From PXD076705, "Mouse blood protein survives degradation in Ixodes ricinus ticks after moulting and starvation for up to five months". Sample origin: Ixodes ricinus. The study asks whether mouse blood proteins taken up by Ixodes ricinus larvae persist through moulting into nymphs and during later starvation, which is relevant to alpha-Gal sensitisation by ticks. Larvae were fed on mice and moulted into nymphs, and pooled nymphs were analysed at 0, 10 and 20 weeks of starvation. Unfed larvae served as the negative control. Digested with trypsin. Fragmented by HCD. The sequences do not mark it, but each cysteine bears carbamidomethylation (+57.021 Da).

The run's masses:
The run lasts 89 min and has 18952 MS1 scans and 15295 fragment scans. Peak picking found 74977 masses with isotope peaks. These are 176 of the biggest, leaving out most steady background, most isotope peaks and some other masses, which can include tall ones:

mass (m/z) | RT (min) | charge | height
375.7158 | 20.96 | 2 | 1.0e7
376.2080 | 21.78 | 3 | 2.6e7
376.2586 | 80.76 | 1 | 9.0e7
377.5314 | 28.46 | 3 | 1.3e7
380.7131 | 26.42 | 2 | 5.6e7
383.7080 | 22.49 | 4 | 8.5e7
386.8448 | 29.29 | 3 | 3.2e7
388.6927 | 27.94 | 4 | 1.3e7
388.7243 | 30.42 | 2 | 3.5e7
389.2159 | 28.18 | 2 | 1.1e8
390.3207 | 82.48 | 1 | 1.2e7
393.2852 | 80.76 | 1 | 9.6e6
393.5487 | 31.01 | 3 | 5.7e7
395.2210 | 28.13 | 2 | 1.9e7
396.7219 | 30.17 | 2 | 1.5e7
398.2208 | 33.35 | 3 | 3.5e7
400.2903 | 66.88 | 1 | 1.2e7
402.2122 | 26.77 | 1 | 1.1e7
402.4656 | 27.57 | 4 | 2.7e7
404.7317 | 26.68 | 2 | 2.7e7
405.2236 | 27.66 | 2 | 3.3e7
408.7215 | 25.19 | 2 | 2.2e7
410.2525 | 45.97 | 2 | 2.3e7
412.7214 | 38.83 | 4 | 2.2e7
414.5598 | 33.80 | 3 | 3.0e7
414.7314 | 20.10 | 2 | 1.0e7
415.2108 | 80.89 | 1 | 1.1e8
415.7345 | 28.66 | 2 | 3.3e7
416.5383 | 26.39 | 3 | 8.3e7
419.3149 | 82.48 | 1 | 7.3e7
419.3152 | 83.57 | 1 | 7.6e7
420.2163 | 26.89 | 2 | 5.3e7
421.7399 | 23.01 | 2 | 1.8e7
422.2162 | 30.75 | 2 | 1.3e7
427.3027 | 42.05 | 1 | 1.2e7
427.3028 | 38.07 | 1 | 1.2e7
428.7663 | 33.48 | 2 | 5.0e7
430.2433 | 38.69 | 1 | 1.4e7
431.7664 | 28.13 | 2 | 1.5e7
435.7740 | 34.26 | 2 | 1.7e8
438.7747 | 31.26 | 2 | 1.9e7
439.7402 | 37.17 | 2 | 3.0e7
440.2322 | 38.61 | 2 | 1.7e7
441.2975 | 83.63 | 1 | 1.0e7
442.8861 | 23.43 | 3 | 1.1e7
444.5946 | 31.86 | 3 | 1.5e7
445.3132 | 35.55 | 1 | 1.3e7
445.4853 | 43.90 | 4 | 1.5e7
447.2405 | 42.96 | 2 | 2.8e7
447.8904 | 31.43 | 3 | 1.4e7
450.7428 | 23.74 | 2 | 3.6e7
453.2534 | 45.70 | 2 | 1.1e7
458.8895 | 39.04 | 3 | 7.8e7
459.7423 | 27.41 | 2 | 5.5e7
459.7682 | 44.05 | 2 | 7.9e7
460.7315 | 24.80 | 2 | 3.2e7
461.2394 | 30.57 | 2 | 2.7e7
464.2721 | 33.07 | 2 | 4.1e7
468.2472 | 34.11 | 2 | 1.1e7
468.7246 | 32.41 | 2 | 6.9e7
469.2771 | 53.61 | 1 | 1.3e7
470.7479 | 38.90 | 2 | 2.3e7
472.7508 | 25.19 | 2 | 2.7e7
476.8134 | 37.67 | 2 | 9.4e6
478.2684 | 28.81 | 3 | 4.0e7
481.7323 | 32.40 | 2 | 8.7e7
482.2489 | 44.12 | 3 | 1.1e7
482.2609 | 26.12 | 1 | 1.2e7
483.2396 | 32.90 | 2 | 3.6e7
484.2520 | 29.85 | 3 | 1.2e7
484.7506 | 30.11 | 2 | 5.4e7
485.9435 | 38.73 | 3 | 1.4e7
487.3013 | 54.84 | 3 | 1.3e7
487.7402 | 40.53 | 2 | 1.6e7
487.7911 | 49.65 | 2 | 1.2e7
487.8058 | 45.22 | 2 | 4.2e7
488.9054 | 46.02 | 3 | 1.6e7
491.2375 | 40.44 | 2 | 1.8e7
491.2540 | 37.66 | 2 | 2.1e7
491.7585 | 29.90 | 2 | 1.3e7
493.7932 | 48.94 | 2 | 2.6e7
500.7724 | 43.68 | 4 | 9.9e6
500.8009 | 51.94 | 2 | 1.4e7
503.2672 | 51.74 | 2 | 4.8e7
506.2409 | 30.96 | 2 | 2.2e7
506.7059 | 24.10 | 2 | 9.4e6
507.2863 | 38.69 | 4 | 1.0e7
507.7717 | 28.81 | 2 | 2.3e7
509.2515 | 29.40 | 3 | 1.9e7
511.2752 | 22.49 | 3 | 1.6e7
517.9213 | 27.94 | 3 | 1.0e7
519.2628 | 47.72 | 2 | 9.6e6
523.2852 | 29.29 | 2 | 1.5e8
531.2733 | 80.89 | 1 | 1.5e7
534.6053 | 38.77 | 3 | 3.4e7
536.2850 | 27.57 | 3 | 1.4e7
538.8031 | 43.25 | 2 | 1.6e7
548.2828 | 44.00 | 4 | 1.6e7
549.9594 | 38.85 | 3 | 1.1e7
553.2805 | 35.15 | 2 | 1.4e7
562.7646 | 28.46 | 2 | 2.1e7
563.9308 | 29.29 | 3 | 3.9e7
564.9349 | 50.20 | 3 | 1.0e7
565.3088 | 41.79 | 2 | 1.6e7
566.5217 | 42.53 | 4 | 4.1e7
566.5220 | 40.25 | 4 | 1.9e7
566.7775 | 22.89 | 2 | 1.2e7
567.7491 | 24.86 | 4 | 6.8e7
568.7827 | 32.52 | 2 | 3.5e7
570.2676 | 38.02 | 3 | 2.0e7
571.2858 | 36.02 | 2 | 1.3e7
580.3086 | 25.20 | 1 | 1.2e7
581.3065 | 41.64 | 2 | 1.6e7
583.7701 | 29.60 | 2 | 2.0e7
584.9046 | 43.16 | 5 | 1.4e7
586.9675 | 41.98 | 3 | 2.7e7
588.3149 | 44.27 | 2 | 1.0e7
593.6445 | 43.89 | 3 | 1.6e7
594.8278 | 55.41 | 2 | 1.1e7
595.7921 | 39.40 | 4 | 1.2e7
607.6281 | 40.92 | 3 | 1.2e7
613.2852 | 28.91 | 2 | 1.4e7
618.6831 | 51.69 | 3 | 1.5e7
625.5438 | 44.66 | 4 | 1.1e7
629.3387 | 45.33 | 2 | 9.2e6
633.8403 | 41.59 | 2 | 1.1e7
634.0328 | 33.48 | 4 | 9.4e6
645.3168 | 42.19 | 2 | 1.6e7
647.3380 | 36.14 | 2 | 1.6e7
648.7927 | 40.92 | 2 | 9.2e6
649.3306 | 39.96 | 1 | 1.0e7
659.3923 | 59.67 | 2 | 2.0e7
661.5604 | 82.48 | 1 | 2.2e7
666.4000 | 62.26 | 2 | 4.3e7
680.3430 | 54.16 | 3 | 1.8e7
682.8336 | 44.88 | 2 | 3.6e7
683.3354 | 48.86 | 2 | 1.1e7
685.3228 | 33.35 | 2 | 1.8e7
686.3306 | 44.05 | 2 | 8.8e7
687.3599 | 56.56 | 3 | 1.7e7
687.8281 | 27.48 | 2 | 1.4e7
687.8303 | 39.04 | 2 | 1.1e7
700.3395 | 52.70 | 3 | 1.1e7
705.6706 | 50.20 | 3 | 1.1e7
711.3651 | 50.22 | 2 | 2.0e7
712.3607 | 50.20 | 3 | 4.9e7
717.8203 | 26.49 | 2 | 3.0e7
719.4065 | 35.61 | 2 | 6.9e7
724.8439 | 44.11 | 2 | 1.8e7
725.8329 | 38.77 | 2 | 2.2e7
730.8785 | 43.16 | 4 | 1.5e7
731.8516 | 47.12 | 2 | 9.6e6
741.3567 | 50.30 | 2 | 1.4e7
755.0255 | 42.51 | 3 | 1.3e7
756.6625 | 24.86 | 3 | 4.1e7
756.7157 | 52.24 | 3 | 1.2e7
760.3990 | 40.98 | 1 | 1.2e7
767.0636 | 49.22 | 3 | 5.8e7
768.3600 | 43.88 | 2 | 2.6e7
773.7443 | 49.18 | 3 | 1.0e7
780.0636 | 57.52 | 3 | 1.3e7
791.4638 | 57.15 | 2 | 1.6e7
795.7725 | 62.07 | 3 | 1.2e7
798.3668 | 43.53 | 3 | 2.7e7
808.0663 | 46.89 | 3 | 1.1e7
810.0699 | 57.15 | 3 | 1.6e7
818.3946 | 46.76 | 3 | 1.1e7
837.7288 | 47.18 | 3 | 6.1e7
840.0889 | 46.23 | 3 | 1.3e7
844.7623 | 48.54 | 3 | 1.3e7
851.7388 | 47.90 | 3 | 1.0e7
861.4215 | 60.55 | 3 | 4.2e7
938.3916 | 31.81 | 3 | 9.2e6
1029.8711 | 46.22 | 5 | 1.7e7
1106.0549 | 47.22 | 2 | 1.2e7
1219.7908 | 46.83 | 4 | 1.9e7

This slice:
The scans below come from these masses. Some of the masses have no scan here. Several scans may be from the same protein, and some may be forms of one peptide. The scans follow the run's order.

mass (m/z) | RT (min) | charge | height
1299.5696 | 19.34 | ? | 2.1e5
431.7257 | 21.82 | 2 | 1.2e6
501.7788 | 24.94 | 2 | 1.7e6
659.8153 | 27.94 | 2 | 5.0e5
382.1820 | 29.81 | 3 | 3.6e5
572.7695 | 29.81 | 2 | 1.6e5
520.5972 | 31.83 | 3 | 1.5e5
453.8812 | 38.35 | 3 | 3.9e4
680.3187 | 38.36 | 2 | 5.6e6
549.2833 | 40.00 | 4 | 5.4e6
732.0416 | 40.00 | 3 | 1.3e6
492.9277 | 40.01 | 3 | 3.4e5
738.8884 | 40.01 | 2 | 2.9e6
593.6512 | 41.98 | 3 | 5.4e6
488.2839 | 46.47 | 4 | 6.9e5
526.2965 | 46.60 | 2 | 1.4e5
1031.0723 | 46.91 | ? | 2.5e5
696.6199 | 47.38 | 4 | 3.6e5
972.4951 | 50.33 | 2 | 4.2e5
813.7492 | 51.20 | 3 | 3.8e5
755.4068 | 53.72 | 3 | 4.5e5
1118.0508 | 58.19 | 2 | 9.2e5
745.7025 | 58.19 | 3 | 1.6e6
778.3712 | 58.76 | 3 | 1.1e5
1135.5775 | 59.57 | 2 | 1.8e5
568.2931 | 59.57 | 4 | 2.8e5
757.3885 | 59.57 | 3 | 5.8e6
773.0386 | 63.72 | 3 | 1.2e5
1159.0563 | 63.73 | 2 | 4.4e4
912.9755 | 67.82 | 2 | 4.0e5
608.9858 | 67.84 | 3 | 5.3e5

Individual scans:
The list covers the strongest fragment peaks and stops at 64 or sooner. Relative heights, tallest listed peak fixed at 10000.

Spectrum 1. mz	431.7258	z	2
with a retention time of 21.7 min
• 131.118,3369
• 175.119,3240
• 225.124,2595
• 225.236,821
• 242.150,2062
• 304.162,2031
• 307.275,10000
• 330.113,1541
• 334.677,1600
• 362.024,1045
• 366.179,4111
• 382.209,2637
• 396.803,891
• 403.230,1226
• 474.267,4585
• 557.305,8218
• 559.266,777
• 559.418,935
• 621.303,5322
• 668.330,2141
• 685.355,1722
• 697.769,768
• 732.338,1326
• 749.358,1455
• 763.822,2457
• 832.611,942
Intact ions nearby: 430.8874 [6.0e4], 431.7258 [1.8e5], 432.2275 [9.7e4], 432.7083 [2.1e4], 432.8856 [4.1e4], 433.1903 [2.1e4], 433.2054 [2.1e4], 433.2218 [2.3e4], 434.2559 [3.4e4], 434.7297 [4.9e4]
Peak annotations:
175.119: y(1)+
304.162: y(2)+
403.230: y(3)+
474.267: y(4)+
621.303: y(5)+
749.358: y(6)+
242.150: b(2)+
557.305: y(5)-CH4SO+
732.338: y(6)-NH3+
366.179: y(6)-H2O++
225.124: b(2)-NH3+
Sequences that fit:
#1 IQM[Oxidation]AVER, 0.99

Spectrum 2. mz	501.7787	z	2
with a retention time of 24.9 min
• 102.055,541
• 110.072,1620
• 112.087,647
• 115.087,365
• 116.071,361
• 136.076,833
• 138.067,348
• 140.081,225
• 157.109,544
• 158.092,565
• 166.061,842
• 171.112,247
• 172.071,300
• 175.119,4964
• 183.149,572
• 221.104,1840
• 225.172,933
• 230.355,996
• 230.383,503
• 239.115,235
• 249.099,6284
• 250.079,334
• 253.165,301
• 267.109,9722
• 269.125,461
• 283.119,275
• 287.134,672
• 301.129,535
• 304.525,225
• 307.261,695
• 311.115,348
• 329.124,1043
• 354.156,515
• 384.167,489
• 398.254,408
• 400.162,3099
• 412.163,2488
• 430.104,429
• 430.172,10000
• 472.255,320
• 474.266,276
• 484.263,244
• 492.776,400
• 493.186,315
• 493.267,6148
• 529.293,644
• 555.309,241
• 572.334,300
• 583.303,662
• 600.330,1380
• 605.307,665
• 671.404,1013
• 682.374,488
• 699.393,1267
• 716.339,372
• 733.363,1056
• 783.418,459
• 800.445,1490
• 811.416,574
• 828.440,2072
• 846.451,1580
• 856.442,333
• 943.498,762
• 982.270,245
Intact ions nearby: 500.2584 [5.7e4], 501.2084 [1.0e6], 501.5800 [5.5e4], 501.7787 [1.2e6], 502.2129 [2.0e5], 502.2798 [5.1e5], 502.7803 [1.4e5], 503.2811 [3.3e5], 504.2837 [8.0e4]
Peak annotations:
175.119: y(1)+
474.266: y(4)+
605.307: y(5)+
733.363: y(6)+
846.451: y(7)+
398.254: b(3)+
529.293: b(4)+
600.330: b(5)+
699.393: b(6)+
828.440: b(7)+
157.109: y(1)-H2O+
158.092: y(1)-NH3+
287.134: y(2)-NH3+
716.339: y(6)-NH3+
253.165: b(2)-NH3+
583.303: b(5)-NH3+
682.374: b(6)-NH3+
811.416: b(7)-NH3+
572.334: a(5)+
671.404: a(6)+
800.445: a(7)+
492.776: parent-H2O++
493.267: parent-NH3++
102.055: imm(E)
112.087: imm(R-NH3)
Sequences that fit:
#1 RIQMAVER, 0.99

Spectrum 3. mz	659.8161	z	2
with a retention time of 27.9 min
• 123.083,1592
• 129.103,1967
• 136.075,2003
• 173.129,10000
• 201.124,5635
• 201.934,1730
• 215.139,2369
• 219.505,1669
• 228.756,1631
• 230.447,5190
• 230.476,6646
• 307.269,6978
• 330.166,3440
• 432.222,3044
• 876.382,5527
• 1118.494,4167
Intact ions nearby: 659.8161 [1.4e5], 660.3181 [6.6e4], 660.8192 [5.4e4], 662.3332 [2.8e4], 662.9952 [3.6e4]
Peak annotations:
432.222: y(4)+
876.382: y(8)+
201.124: b(2)+
330.166: b(3)+
173.129: a(2)+
Sequences that fit:
#1 TVEINNTDAEGR, 0.90

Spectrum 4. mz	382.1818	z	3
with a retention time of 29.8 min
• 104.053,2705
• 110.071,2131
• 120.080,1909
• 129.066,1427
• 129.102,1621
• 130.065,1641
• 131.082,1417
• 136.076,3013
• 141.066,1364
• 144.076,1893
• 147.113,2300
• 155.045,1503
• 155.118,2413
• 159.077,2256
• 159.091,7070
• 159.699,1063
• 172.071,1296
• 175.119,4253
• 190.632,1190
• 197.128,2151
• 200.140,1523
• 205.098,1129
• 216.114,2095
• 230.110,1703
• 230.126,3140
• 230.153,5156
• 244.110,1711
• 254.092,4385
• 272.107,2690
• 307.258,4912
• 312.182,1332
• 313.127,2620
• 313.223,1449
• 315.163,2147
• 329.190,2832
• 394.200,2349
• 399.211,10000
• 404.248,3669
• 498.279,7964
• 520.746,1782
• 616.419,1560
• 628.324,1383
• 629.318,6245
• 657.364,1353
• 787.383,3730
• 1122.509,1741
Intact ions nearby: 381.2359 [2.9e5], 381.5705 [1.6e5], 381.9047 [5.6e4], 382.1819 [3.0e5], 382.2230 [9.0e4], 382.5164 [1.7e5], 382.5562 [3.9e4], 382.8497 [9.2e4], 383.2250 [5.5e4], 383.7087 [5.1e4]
Peak annotations:
175.119: y(1)+
312.182: y(2)+
399.211: y(3)+
498.279: y(4)+
629.318: y(5)+
315.163: y(5)++
787.383: y(7)+
394.200: y(7)++
172.071: b(2)+
155.045: b(2)-NH3+
144.076: a(2)+
131.082: int(GT-CO)
141.066: int(GT-H2O)
159.077: int(GT)
216.114: int(GW-CO)
244.110: int(GW)
104.053: imm(M)
110.071: imm(H)
159.091: imm(W)
Sequences that fit:
#1 NGWGTMVSHR, 0.99

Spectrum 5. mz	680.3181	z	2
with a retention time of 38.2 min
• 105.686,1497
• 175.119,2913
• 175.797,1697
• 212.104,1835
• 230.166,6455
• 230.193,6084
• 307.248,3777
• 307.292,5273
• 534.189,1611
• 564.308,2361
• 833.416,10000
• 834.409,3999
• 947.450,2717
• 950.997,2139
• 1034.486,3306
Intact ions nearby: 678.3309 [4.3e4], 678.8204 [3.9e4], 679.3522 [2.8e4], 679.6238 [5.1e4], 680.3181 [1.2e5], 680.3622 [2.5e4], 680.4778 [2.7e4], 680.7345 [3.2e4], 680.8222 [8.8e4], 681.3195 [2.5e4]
Peak annotations:
175.119: y(1)+
564.308: y(4)+
833.416: y(7)+
947.450: y(8)+
1034.486: y(9)+
212.104: b(2)+
Sequences that fit:
#1 NPNSNPGDFLER, 0.99

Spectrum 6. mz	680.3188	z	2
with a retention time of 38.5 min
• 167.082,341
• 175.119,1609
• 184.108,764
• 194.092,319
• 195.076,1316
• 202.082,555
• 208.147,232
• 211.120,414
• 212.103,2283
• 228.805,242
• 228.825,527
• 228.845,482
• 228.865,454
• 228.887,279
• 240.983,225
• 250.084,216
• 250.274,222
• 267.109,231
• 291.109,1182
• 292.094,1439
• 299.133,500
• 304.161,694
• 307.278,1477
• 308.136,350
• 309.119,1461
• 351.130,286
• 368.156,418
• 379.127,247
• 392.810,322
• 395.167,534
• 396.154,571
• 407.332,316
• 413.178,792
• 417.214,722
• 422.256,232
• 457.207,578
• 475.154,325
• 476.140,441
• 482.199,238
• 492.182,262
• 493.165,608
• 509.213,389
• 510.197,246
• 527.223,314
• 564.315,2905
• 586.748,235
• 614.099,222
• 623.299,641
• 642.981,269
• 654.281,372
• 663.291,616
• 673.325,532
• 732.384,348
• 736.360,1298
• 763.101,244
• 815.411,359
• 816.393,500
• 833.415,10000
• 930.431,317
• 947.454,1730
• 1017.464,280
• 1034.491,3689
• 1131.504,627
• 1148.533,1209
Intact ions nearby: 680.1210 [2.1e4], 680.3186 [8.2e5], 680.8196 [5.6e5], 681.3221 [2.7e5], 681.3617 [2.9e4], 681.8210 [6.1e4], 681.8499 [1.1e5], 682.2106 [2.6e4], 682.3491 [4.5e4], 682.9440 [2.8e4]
The same precursor as scan 5 and at about the same time. Recurring here: that scan's b(2)+, y(1)+, y(4)+, y(7)+, y(8)+ and y(9)+.
Peak annotations:
175.119: y(1)+
304.161: y(2)+
564.315: y(4)+
736.360: y(6)+
833.415: y(7)+
417.214: y(7)++
947.454: y(8)+
1034.491: y(9)+
1148.533: y(10)+
623.299: y(11)++
212.103: b(2)+
413.178: b(4)+
527.223: b(5)+
815.411: y(7)-H2O+
816.393: y(7)-NH3+
930.431: y(8)-NH3+
1017.464: y(9)-NH3+
1131.504: y(10)-NH3+
194.092: b(2)-H2O+
195.076: b(2)-NH3+
308.136: b(3)-H2O+
309.119: b(3)-NH3+
395.167: b(4)-H2O+
396.154: b(4)-NH3+
509.213: b(5)-H2O+
510.197: b(5)-NH3+
663.291: b(7)-H2O+
184.108: a(2)+
202.082: int(NS)
299.133: int(PNS)
Sequences that fit:
#1 NPNSNPGDFLER, 0.99

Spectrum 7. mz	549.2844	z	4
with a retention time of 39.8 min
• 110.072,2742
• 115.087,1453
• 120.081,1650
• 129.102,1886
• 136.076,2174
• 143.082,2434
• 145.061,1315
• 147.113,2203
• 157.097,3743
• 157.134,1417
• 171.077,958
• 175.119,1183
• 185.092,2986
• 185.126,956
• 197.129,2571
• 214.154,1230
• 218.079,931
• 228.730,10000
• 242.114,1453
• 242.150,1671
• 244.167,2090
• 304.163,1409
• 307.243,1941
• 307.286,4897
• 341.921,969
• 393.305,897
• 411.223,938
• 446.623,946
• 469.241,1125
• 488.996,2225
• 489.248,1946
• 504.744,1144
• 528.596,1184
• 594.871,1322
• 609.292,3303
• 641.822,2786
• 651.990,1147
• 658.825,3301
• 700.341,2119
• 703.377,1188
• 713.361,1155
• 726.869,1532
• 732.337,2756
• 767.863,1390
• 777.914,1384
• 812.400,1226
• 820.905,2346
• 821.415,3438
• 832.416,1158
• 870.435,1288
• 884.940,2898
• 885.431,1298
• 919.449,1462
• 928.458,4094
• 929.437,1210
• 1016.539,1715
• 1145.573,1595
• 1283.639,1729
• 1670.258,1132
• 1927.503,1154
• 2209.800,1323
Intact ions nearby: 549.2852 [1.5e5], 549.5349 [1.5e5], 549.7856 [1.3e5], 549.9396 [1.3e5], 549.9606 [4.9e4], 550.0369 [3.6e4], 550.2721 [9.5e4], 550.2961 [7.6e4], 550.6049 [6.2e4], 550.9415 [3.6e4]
Peak annotations:
147.113: y(1)+
703.377: y(6)+
832.416: y(7)+
1016.539: y(9)+
1145.573: y(10)+
641.822: y(11)++
726.869: y(13)++
820.905: y(15)++
884.940: y(17)++
928.458: y(18)++
488.996: y(19)++++
143.082: b(2)+
242.150: b(3)+
129.102: y(1)-H2O+
812.400: y(15)-NH3++
919.449: y(18)-H2O++
115.087: a(2)+
214.154: a(3)+
242.114: int(PSG)
110.072: imm(H)
489.248: y(19)++++ iso1
Sequences that fit:
#1 AAVPSGASTGIHEALELRDGDK, 0.99

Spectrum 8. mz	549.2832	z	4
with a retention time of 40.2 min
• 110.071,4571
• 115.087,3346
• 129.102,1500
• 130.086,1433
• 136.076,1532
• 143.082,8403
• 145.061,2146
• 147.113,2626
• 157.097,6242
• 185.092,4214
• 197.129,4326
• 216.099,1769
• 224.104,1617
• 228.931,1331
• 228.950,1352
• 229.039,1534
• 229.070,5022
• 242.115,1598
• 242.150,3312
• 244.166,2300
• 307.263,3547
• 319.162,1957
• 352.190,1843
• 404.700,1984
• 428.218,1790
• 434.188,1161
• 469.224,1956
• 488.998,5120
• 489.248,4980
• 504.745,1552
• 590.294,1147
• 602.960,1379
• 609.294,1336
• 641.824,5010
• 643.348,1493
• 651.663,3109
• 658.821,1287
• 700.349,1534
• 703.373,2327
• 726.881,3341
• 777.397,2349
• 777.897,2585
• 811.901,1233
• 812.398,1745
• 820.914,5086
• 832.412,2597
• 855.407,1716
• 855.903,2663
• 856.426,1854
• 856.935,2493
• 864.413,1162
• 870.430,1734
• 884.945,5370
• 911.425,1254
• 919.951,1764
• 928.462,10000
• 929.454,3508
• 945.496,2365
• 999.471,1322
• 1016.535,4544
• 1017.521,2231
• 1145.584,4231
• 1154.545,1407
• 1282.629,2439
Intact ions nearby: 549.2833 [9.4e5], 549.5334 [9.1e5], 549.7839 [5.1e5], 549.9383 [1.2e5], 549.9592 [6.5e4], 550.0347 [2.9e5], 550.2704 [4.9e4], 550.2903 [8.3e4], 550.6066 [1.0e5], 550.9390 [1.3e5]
The same precursor as scan 7 and at about the same time. Recurring here: scan 7's y(9)+, y(10)+, y(11)++, y(13)++, y(15)++, y(17)++, y(18)++ and y(19)++++.
Peak annotations:
147.113: y(1)+
319.162: y(3)+
434.188: y(4)+
590.294: y(5)+
703.373: y(6)+
352.190: y(6)++
832.412: y(7)+
945.496: y(8)+
1016.535: y(9)+
1145.584: y(10)+
1282.629: y(11)+
641.824: y(11)++
428.218: y(11)+++
726.881: y(13)++
777.397: y(14)++
820.914: y(15)++
856.426: y(16)++
884.945: y(17)++
928.462: y(18)++
651.663: y(19)+++
488.998: y(19)++++
143.082: b(2)+
242.150: b(3)+
129.102: y(1)-H2O+
130.086: y(1)-NH3+
811.901: y(15)-H2O++
812.398: y(15)-NH3++
919.951: y(18)-NH3++
1017.521: y(20)-H2O++
115.087: a(2)+
145.061: int(SG)
157.097: int(PS-CO)
185.092: int(PS)
197.129: int(VP)
216.099: int(SGA)
224.104: int(PSG-H2O)
242.115: int(PSG)
110.071: imm(H)
489.248: y(19)++++ iso1
777.897: y(14)++ iso1
856.935: y(16)++ iso1
Sequences that fit:
#1 AAVPSGASTGIHEALELRDGDK, 0.99

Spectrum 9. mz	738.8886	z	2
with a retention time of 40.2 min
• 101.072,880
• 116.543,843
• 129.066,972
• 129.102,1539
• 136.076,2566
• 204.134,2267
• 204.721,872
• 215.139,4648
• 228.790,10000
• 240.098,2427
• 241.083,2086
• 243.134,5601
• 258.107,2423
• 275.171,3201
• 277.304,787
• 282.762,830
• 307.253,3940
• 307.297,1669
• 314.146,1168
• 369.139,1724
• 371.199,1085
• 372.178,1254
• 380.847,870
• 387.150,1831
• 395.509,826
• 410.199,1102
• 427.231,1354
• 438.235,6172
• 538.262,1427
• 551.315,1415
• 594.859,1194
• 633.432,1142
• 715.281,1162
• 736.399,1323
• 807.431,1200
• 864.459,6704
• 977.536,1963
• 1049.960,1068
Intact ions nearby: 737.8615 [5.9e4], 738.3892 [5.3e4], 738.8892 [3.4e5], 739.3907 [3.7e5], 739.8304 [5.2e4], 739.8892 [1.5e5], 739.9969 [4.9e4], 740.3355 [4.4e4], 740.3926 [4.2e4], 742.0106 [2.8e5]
Peak annotations:
204.134: y(2)+
275.171: y(3)+
438.235: y(4)+
551.315: y(5)+
736.399: y(7)+
807.431: y(8)+
864.459: y(9)+
977.536: y(10)+
243.134: b(2)+
372.178: b(3)+
129.102: y(1)-H2O+
215.139: a(2)+
129.066: int(GA)
240.098: int(EQ-H2O)
258.107: int(EQ)
314.146: int(GANA)
369.139: int(EEQ-H2O)
387.150: int(EEQ)
101.072: imm(Q)
136.076: imm(Y)
Sequences that fit:
#1 IEEQLGANAIYAGK, 0.99

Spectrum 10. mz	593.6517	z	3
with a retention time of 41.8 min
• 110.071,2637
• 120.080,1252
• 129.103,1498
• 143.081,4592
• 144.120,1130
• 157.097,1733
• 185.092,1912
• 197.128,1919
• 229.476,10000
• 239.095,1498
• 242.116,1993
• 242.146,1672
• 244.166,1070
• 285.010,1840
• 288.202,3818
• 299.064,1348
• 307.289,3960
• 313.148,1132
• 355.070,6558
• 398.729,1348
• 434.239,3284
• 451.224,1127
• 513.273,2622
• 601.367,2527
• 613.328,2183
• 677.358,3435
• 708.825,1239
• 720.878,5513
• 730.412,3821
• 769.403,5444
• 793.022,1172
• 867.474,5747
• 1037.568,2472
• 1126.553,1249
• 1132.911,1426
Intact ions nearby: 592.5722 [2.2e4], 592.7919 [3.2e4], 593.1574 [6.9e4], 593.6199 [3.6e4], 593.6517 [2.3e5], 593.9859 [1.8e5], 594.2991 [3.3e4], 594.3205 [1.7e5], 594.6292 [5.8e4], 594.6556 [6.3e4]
Against scan 8, the neutral mass is about 415.17 Da lighter. The peaks in common include that scan's b(2)+ and b(3)+. Moved by the same mass, divided by the ion's charge: that scan's y(6)+ to 288.202 (y(2)+ here), y(9)+ to 601.367 (y(5)+ here), y(10)+ to 730.412 (y(6)+ here), y(11)+ to 867.474 (y(7)+ here), y(11)++ to 434.239 (y(7)++ here).
Peak annotations:
288.202: y(2)+
601.367: y(5)+
730.412: y(6)+
867.474: y(7)+
434.239: y(7)++
1037.568: y(9)+
613.328: y(11)++
677.358: y(13)++
720.878: y(14)++
769.403: y(15)++
513.273: y(15)+++
143.081: b(2)+
242.146: b(3)+
157.097: int(PS-CO)
185.092: int(PS)
197.128: int(VP)
242.116: int(PSG)
313.148: int(PSGA)
110.071: imm(H)
Sequences that fit:
#1 AAVPSGASTGIHEALELR, 0.99

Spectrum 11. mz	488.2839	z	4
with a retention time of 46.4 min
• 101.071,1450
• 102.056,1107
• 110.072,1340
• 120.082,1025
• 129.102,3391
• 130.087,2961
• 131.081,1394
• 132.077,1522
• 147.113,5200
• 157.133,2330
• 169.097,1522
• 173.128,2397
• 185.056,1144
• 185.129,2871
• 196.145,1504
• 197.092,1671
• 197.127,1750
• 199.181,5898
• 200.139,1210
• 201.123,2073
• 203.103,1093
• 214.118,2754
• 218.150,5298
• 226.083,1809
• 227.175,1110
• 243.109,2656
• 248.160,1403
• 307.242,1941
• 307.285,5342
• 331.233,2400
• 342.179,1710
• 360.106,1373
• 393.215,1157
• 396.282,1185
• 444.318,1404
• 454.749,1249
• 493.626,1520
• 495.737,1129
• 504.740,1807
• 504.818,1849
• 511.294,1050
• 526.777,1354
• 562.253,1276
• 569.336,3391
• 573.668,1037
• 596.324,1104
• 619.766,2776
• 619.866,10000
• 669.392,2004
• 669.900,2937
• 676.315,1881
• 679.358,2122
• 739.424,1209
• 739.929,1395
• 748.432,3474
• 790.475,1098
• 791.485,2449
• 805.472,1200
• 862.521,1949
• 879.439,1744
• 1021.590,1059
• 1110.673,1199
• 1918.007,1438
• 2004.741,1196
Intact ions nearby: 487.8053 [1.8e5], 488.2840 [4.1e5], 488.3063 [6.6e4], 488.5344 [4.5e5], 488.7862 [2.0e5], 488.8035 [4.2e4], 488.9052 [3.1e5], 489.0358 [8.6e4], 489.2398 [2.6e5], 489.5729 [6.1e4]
Peak annotations:
147.113: y(1)+
218.150: y(2)+
331.233: y(3)+
444.318: y(4)+
504.818: y(9)++
569.336: y(10)++
619.866: y(11)++
669.392: y(12)++
748.432: y(14)++
214.118: b(2)+
342.179: b(3)+
129.102: y(1)-H2O+
130.087: y(1)-NH3+
200.139: y(2)-H2O+
201.123: y(2)-NH3+
791.485: y(7)-NH3+
739.424: y(14)-H2O++
197.092: b(2)-NH3+
101.071: imm(Q)
102.056: imm(E)
110.072: imm(H)
669.900: y(12)++ iso1
739.929: y(14)-H2O++ iso1
Sequences that fit:
#1 VNQIGTVTESIRAHLLAK, 0.99

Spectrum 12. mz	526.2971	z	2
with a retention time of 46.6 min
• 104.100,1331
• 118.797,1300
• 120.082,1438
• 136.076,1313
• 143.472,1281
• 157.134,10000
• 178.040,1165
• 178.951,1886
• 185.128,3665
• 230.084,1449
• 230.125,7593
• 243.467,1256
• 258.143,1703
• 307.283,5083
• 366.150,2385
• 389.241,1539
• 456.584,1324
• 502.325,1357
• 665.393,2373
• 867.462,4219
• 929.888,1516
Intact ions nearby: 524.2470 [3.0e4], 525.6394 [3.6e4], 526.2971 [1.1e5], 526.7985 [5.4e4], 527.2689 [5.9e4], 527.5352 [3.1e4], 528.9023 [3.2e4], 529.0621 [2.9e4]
Peak annotations:
389.241: y(3)+
502.325: y(4)+
665.393: y(5)+
867.462: y(7)+
185.128: b(2)+
258.143: y(2)-H2O+
157.134: a(2)+
366.150: int(AMY)
136.076: imm(Y)
Sequences that fit:
#1 AIAMYLLEK, 0.99

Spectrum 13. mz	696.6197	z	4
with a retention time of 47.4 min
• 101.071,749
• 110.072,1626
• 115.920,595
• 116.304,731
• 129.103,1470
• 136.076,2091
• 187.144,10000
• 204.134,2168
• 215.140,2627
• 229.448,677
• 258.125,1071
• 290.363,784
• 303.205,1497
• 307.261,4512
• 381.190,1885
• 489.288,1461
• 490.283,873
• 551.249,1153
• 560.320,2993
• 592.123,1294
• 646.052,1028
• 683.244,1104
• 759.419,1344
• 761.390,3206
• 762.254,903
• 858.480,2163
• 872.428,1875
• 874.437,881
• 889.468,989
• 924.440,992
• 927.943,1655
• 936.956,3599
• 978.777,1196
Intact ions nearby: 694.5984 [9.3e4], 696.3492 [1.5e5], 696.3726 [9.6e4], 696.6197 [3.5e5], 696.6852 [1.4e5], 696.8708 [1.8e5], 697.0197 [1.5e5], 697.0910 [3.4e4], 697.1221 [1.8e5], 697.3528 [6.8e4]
Peak annotations:
204.134: y(2)+
303.205: y(3)+
489.288: y(4)+
560.320: y(5)+
889.468: y(8)+
381.190: b(4)+
759.419: b(8)+
858.480: b(9)+
129.103: y(1)-H2O+
101.071: imm(Q)
110.072: imm(H)
Sequences that fit:
#1 AATHPPALVVLSHTPEGSQDTIAWVGK with an M+1 precursor, 0.90

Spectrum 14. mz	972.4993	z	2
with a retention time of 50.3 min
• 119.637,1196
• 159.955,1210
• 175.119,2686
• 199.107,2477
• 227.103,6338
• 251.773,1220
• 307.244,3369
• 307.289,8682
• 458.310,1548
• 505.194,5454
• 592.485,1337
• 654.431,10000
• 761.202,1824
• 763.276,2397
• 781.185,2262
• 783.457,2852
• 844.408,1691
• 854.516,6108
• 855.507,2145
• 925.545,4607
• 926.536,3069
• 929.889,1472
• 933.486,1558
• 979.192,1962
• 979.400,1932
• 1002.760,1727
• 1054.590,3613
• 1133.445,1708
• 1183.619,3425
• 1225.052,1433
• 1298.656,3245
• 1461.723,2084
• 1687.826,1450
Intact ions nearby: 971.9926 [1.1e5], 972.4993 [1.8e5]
Peak annotations:
175.119: y(1)+
458.310: y(4)+
654.431: y(6)+
854.516: y(8)+
925.545: y(9)+
1054.590: y(10)+
1183.619: y(11)+
1298.656: y(12)+
1461.723: y(13)+
1687.826: y(15)+
844.408: y(15)++
199.107: int(PE-CO)
227.103: int(PE)
505.194: int(PEYD)
763.276: int(PEYDEE)
Sequences that fit:
#1 AALPEYDEEAAEPVGLIR with an M+1 precursor, 0.90

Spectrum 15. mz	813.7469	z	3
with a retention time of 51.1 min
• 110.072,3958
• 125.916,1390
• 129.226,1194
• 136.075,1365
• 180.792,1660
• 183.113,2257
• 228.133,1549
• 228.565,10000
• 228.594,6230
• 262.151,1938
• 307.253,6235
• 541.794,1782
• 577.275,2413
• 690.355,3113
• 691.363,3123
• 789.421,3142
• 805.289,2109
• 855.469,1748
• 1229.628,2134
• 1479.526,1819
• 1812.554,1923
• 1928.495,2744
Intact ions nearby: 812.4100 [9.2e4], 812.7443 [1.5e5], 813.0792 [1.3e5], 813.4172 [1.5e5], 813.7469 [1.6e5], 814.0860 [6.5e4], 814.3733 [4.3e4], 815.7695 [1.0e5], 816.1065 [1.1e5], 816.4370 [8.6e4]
Peak annotations:
262.151: y(2)+
577.275: y(4)+
690.355: y(5)+
789.421: y(6)+
228.133: b(2)+
691.363: b(6)+
110.072: imm(H)
Sequences that fit:
#1 LNPQHTVPTINDNGFVLWESR with an M+2 precursor, 0.60
#2 LNPQHTVPTINDN[Deamidated]GFVLWESR with an M+1 precursor, 0.20
#3 LNPQHTVPTIN[Deamidated]DNGFVLWESR with an M+1 precursor, 0.05
A deamidated peptide is hard to tell from a heavier isotope of the unmodified one.

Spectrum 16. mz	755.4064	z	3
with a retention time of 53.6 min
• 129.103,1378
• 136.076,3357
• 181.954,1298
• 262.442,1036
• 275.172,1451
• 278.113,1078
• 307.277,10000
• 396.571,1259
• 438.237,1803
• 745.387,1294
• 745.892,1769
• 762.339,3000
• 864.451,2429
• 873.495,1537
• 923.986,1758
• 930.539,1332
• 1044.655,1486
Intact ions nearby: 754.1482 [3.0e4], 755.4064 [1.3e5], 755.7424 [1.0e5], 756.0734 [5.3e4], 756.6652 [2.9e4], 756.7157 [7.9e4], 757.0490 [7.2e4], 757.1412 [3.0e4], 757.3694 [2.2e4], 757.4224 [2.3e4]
Against scan 9, this peptide measures about 787.43 Da heavier. The peaks in common include that scan's y(3)+, y(4)+ and y(9)+.
Peak annotations:
275.172: y(3)+
438.237: y(4)+
864.451: y(9)+
873.495: y(16)++
278.113: b(2)+
129.103: y(1)-H2O+
136.076: imm(Y)
Sequences that fit:
#1 YNQLLRIEEQLGANAIYAGK, 0.90

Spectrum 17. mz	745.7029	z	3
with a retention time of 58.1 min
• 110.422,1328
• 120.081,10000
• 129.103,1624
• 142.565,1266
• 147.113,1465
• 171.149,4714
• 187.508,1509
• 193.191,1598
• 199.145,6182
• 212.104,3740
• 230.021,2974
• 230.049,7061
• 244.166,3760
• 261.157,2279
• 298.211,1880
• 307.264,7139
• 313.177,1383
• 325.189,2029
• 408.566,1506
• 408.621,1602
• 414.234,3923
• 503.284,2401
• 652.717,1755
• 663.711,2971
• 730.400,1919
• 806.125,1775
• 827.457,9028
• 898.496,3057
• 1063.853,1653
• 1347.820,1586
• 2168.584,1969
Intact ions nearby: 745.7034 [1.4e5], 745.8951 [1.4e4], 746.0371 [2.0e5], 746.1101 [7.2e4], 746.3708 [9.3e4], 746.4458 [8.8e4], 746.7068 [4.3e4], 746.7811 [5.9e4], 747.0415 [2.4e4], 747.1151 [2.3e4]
Peak annotations:
147.113: y(1)+
261.157: y(2)+
503.284: y(4)+
730.400: y(6)+
827.457: y(7)+
414.234: y(7)++
898.496: y(8)+
129.103: y(1)-H2O+
325.189: int(PNI)
120.081: imm(F)
Sequences that fit:
#1 FGLDATAVGDEGGFAPNILENK, 0.90

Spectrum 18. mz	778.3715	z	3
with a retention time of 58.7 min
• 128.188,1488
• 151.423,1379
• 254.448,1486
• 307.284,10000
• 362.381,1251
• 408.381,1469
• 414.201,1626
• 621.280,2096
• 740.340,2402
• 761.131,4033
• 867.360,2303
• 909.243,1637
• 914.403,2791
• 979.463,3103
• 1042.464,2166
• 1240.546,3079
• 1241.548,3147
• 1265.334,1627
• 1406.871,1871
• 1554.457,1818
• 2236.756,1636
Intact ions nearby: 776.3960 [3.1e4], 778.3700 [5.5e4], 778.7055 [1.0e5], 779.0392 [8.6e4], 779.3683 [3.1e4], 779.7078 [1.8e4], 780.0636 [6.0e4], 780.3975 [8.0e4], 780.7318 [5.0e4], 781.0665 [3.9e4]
Peak annotations:
740.340: y(6)+
914.403: y(8)+
1042.464: y(10)+
1240.546: y(12)+
867.360: b(7)+
1241.548: y(12)+ iso1
Sequences that fit:
#1 LAM[Oxidation]QEFMILPTGASSFSEAMR, 0.45
#2 LAMQEFM[Oxidation]ILPTGASSFSEAMR, 0.45
Same sequence; the site is what is uncertain.

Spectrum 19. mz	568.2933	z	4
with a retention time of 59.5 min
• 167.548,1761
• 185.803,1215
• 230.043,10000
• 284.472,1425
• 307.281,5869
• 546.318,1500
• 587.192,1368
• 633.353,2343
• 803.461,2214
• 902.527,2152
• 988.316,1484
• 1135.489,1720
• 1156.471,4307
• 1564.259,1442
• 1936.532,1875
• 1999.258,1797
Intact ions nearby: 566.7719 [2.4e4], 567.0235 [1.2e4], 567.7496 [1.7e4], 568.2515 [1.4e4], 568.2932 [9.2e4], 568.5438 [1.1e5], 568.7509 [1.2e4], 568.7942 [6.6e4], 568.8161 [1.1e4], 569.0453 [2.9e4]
Peak annotations:
546.318: y(5)+
633.353: y(6)+
803.461: y(8)+
902.527: y(9)+
1156.471: b(11)+
Sequences that fit:
#1 SGETEDHTIADIVVGLSTGQIK, 0.60

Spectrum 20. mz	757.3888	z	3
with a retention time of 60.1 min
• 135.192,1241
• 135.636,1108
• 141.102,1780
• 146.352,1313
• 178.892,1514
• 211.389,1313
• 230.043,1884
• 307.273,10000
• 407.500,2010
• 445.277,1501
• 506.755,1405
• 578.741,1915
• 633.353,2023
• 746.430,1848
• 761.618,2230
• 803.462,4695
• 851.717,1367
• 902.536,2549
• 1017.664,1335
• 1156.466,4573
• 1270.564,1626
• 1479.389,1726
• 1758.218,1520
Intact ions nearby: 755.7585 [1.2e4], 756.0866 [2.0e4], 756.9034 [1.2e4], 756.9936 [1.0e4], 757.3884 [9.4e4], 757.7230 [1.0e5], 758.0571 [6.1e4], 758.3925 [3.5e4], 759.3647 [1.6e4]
Peak annotations:
445.277: y(4)+
633.353: y(6)+
746.430: y(7)+
803.462: y(8)+
902.536: y(9)+
1156.466: b(11)+
578.741: b(11)++
Sequences that fit:
#1 SGETEDHTIADIVVGLSTGQIK, 0.90

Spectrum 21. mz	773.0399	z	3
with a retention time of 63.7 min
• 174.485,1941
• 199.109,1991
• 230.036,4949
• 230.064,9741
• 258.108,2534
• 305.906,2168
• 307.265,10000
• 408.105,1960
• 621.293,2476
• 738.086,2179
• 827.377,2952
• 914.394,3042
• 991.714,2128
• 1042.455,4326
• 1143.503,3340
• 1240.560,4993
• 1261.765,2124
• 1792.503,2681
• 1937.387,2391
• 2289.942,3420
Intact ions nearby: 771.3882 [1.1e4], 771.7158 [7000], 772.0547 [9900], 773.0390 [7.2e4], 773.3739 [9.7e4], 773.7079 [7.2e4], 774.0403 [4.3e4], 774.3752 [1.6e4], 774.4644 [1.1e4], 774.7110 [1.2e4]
Peak annotations:
827.377: y(7)+
914.394: y(8)+
1042.455: y(10)+
1143.503: y(11)+
1240.560: y(12)+
Sequences that fit:
#1 LAMQEFMILPTGASSFSEAMR, 0.90

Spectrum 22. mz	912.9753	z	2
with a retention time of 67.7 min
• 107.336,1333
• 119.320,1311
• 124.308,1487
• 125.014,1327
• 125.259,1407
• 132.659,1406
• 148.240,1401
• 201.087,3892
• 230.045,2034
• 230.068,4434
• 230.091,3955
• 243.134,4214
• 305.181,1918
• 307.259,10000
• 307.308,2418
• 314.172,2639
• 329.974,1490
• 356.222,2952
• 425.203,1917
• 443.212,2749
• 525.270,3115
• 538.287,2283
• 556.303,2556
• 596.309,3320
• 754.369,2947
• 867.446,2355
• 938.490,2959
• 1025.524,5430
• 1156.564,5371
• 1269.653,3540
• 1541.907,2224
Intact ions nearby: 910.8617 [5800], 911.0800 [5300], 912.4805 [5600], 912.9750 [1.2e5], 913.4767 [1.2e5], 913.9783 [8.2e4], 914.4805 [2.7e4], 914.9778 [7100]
Peak annotations:
305.181: y(3)+
525.270: y(5)+
596.309: y(6)+
754.369: y(8)+
867.446: y(9)+
938.490: y(10)+
1025.524: y(11)+
1156.564: y(12)+
1269.653: y(13)+
201.087: b(2)+
314.172: b(3)+
443.212: b(4)+
556.303: b(5)+
425.203: b(4)-H2O+
538.287: b(5)-H2O+
243.134: int(LE)
Sequences that fit:
#1 EALELIMSAISAAGYTGK, 0.99

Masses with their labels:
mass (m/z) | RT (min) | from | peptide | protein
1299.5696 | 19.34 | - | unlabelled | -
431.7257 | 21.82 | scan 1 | IQM[Oxidation]AVER | Enolase (A0A0K8RCB1)
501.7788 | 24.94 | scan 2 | RIQMAVER | Enolase (A0A0K8RCB1)
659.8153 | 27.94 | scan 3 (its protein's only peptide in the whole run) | TVEINNTDAEGR | Putative aminopeptidase npepl1 (V5IHU7) (rests on one peptide)
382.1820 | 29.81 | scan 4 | NGWGTMVSHR | Enolase (A0A0K8RCB1)
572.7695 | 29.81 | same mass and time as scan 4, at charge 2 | NGWGTMVSHR | Enolase (A0A0K8RCB1)
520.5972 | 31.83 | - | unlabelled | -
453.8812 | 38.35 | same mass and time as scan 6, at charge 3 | NPNSNPGDFLER | Enolase (A0A0K8RCB1)
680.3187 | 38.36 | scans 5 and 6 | NPNSNPGDFLER | Enolase (A0A0K8RCB1)
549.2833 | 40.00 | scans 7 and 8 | AAVPSGASTGIHEALELRDGDK | Enolase (A0A0K8RCB1)
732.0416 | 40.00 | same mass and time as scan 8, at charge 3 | AAVPSGASTGIHEALELRDGDK | Enolase (A0A0K8RCB1)
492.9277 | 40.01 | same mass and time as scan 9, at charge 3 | IEEQLGANAIYAGK | Enolase (A0A0K8RCB1)
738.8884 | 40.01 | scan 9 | IEEQLGANAIYAGK | Enolase (A0A0K8RCB1)
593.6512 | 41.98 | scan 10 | AAVPSGASTGIHEALELR | Enolase (A0A0K8RCB1)
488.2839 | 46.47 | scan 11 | VNQIGTVTESIRAHLLAK | Enolase (A0A0K8RCB1)
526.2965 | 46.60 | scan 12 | AIAMYLLEK | GST1
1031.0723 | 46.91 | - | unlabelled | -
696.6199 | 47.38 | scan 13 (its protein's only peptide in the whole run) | AATHPPALVVLSHTPEGSQDTIAWVGK with an M+1 precursor | Putative aminopeptidase npepl1 (V5IHU7) (rests on one peptide)
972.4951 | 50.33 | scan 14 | AALPEYDEEAAEPVGLIR with an M+1 precursor | GST1
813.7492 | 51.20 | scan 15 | LNPQHTVPTINDNGFVLWESR with an M+2 precursor (uncertain) | GST1
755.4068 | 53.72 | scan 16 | YNQLLRIEEQLGANAIYAGK | Enolase (A0A0K8RCB1)
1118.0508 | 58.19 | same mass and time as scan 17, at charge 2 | FGLDATAVGDEGGFAPNILENK | Enolase (A0A0K8RCB1)
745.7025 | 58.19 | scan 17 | FGLDATAVGDEGGFAPNILENK | Enolase (A0A0K8RCB1)
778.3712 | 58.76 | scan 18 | LAM[Oxidation]QEFMILPTGASSFSEAMR (site uncertain) | Enolase (A0A0K8RCB1)
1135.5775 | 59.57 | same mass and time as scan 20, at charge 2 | SGETEDHTIADIVVGLSTGQIK | Enolase (A0A0K8RCB1)
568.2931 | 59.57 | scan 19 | SGETEDHTIADIVVGLSTGQIK (uncertain) | Enolase (A0A0K8RCB1), if the peptide is right
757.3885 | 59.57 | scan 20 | SGETEDHTIADIVVGLSTGQIK | Enolase (A0A0K8RCB1)
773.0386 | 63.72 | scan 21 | LAMQEFMILPTGASSFSEAMR | Enolase (A0A0K8RCB1)
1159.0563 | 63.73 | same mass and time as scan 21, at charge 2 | LAMQEFMILPTGASSFSEAMR | Enolase (A0A0K8RCB1)
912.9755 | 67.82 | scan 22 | EALELIMSAISAAGYTGK | Enolase (A0A0K8RCB1)
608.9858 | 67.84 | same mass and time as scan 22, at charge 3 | EALELIMSAISAAGYTGK | Enolase (A0A0K8RCB1)

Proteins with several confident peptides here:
- Scans 1, 2, 4, 5, 6, 7, 8, 9, 10, 11, 16, 17, 18, 20, 21 and 22: 13 peptides of Enolase (A0A0K8RCB1). These scans cover residues 33-54, 163-183, 200-239, 263-274, 328-335, 345-362, 364-395 and 408-427 of its 433 residues. Scan 19 may belong here too.
- Scans 3 and 13: 2 peptides of Putative aminopeptidase npepl1 (V5IHU7). These scans cover residues 238-264 and 339-350 of its 524 residues.
- Scans 12, 14 and 15: 3 peptides of Heme-inducible glutathione S-transferase (GST1, A0A2Z4HFQ7). These scans cover residues 48-77 and 192-209 of its 229 residues.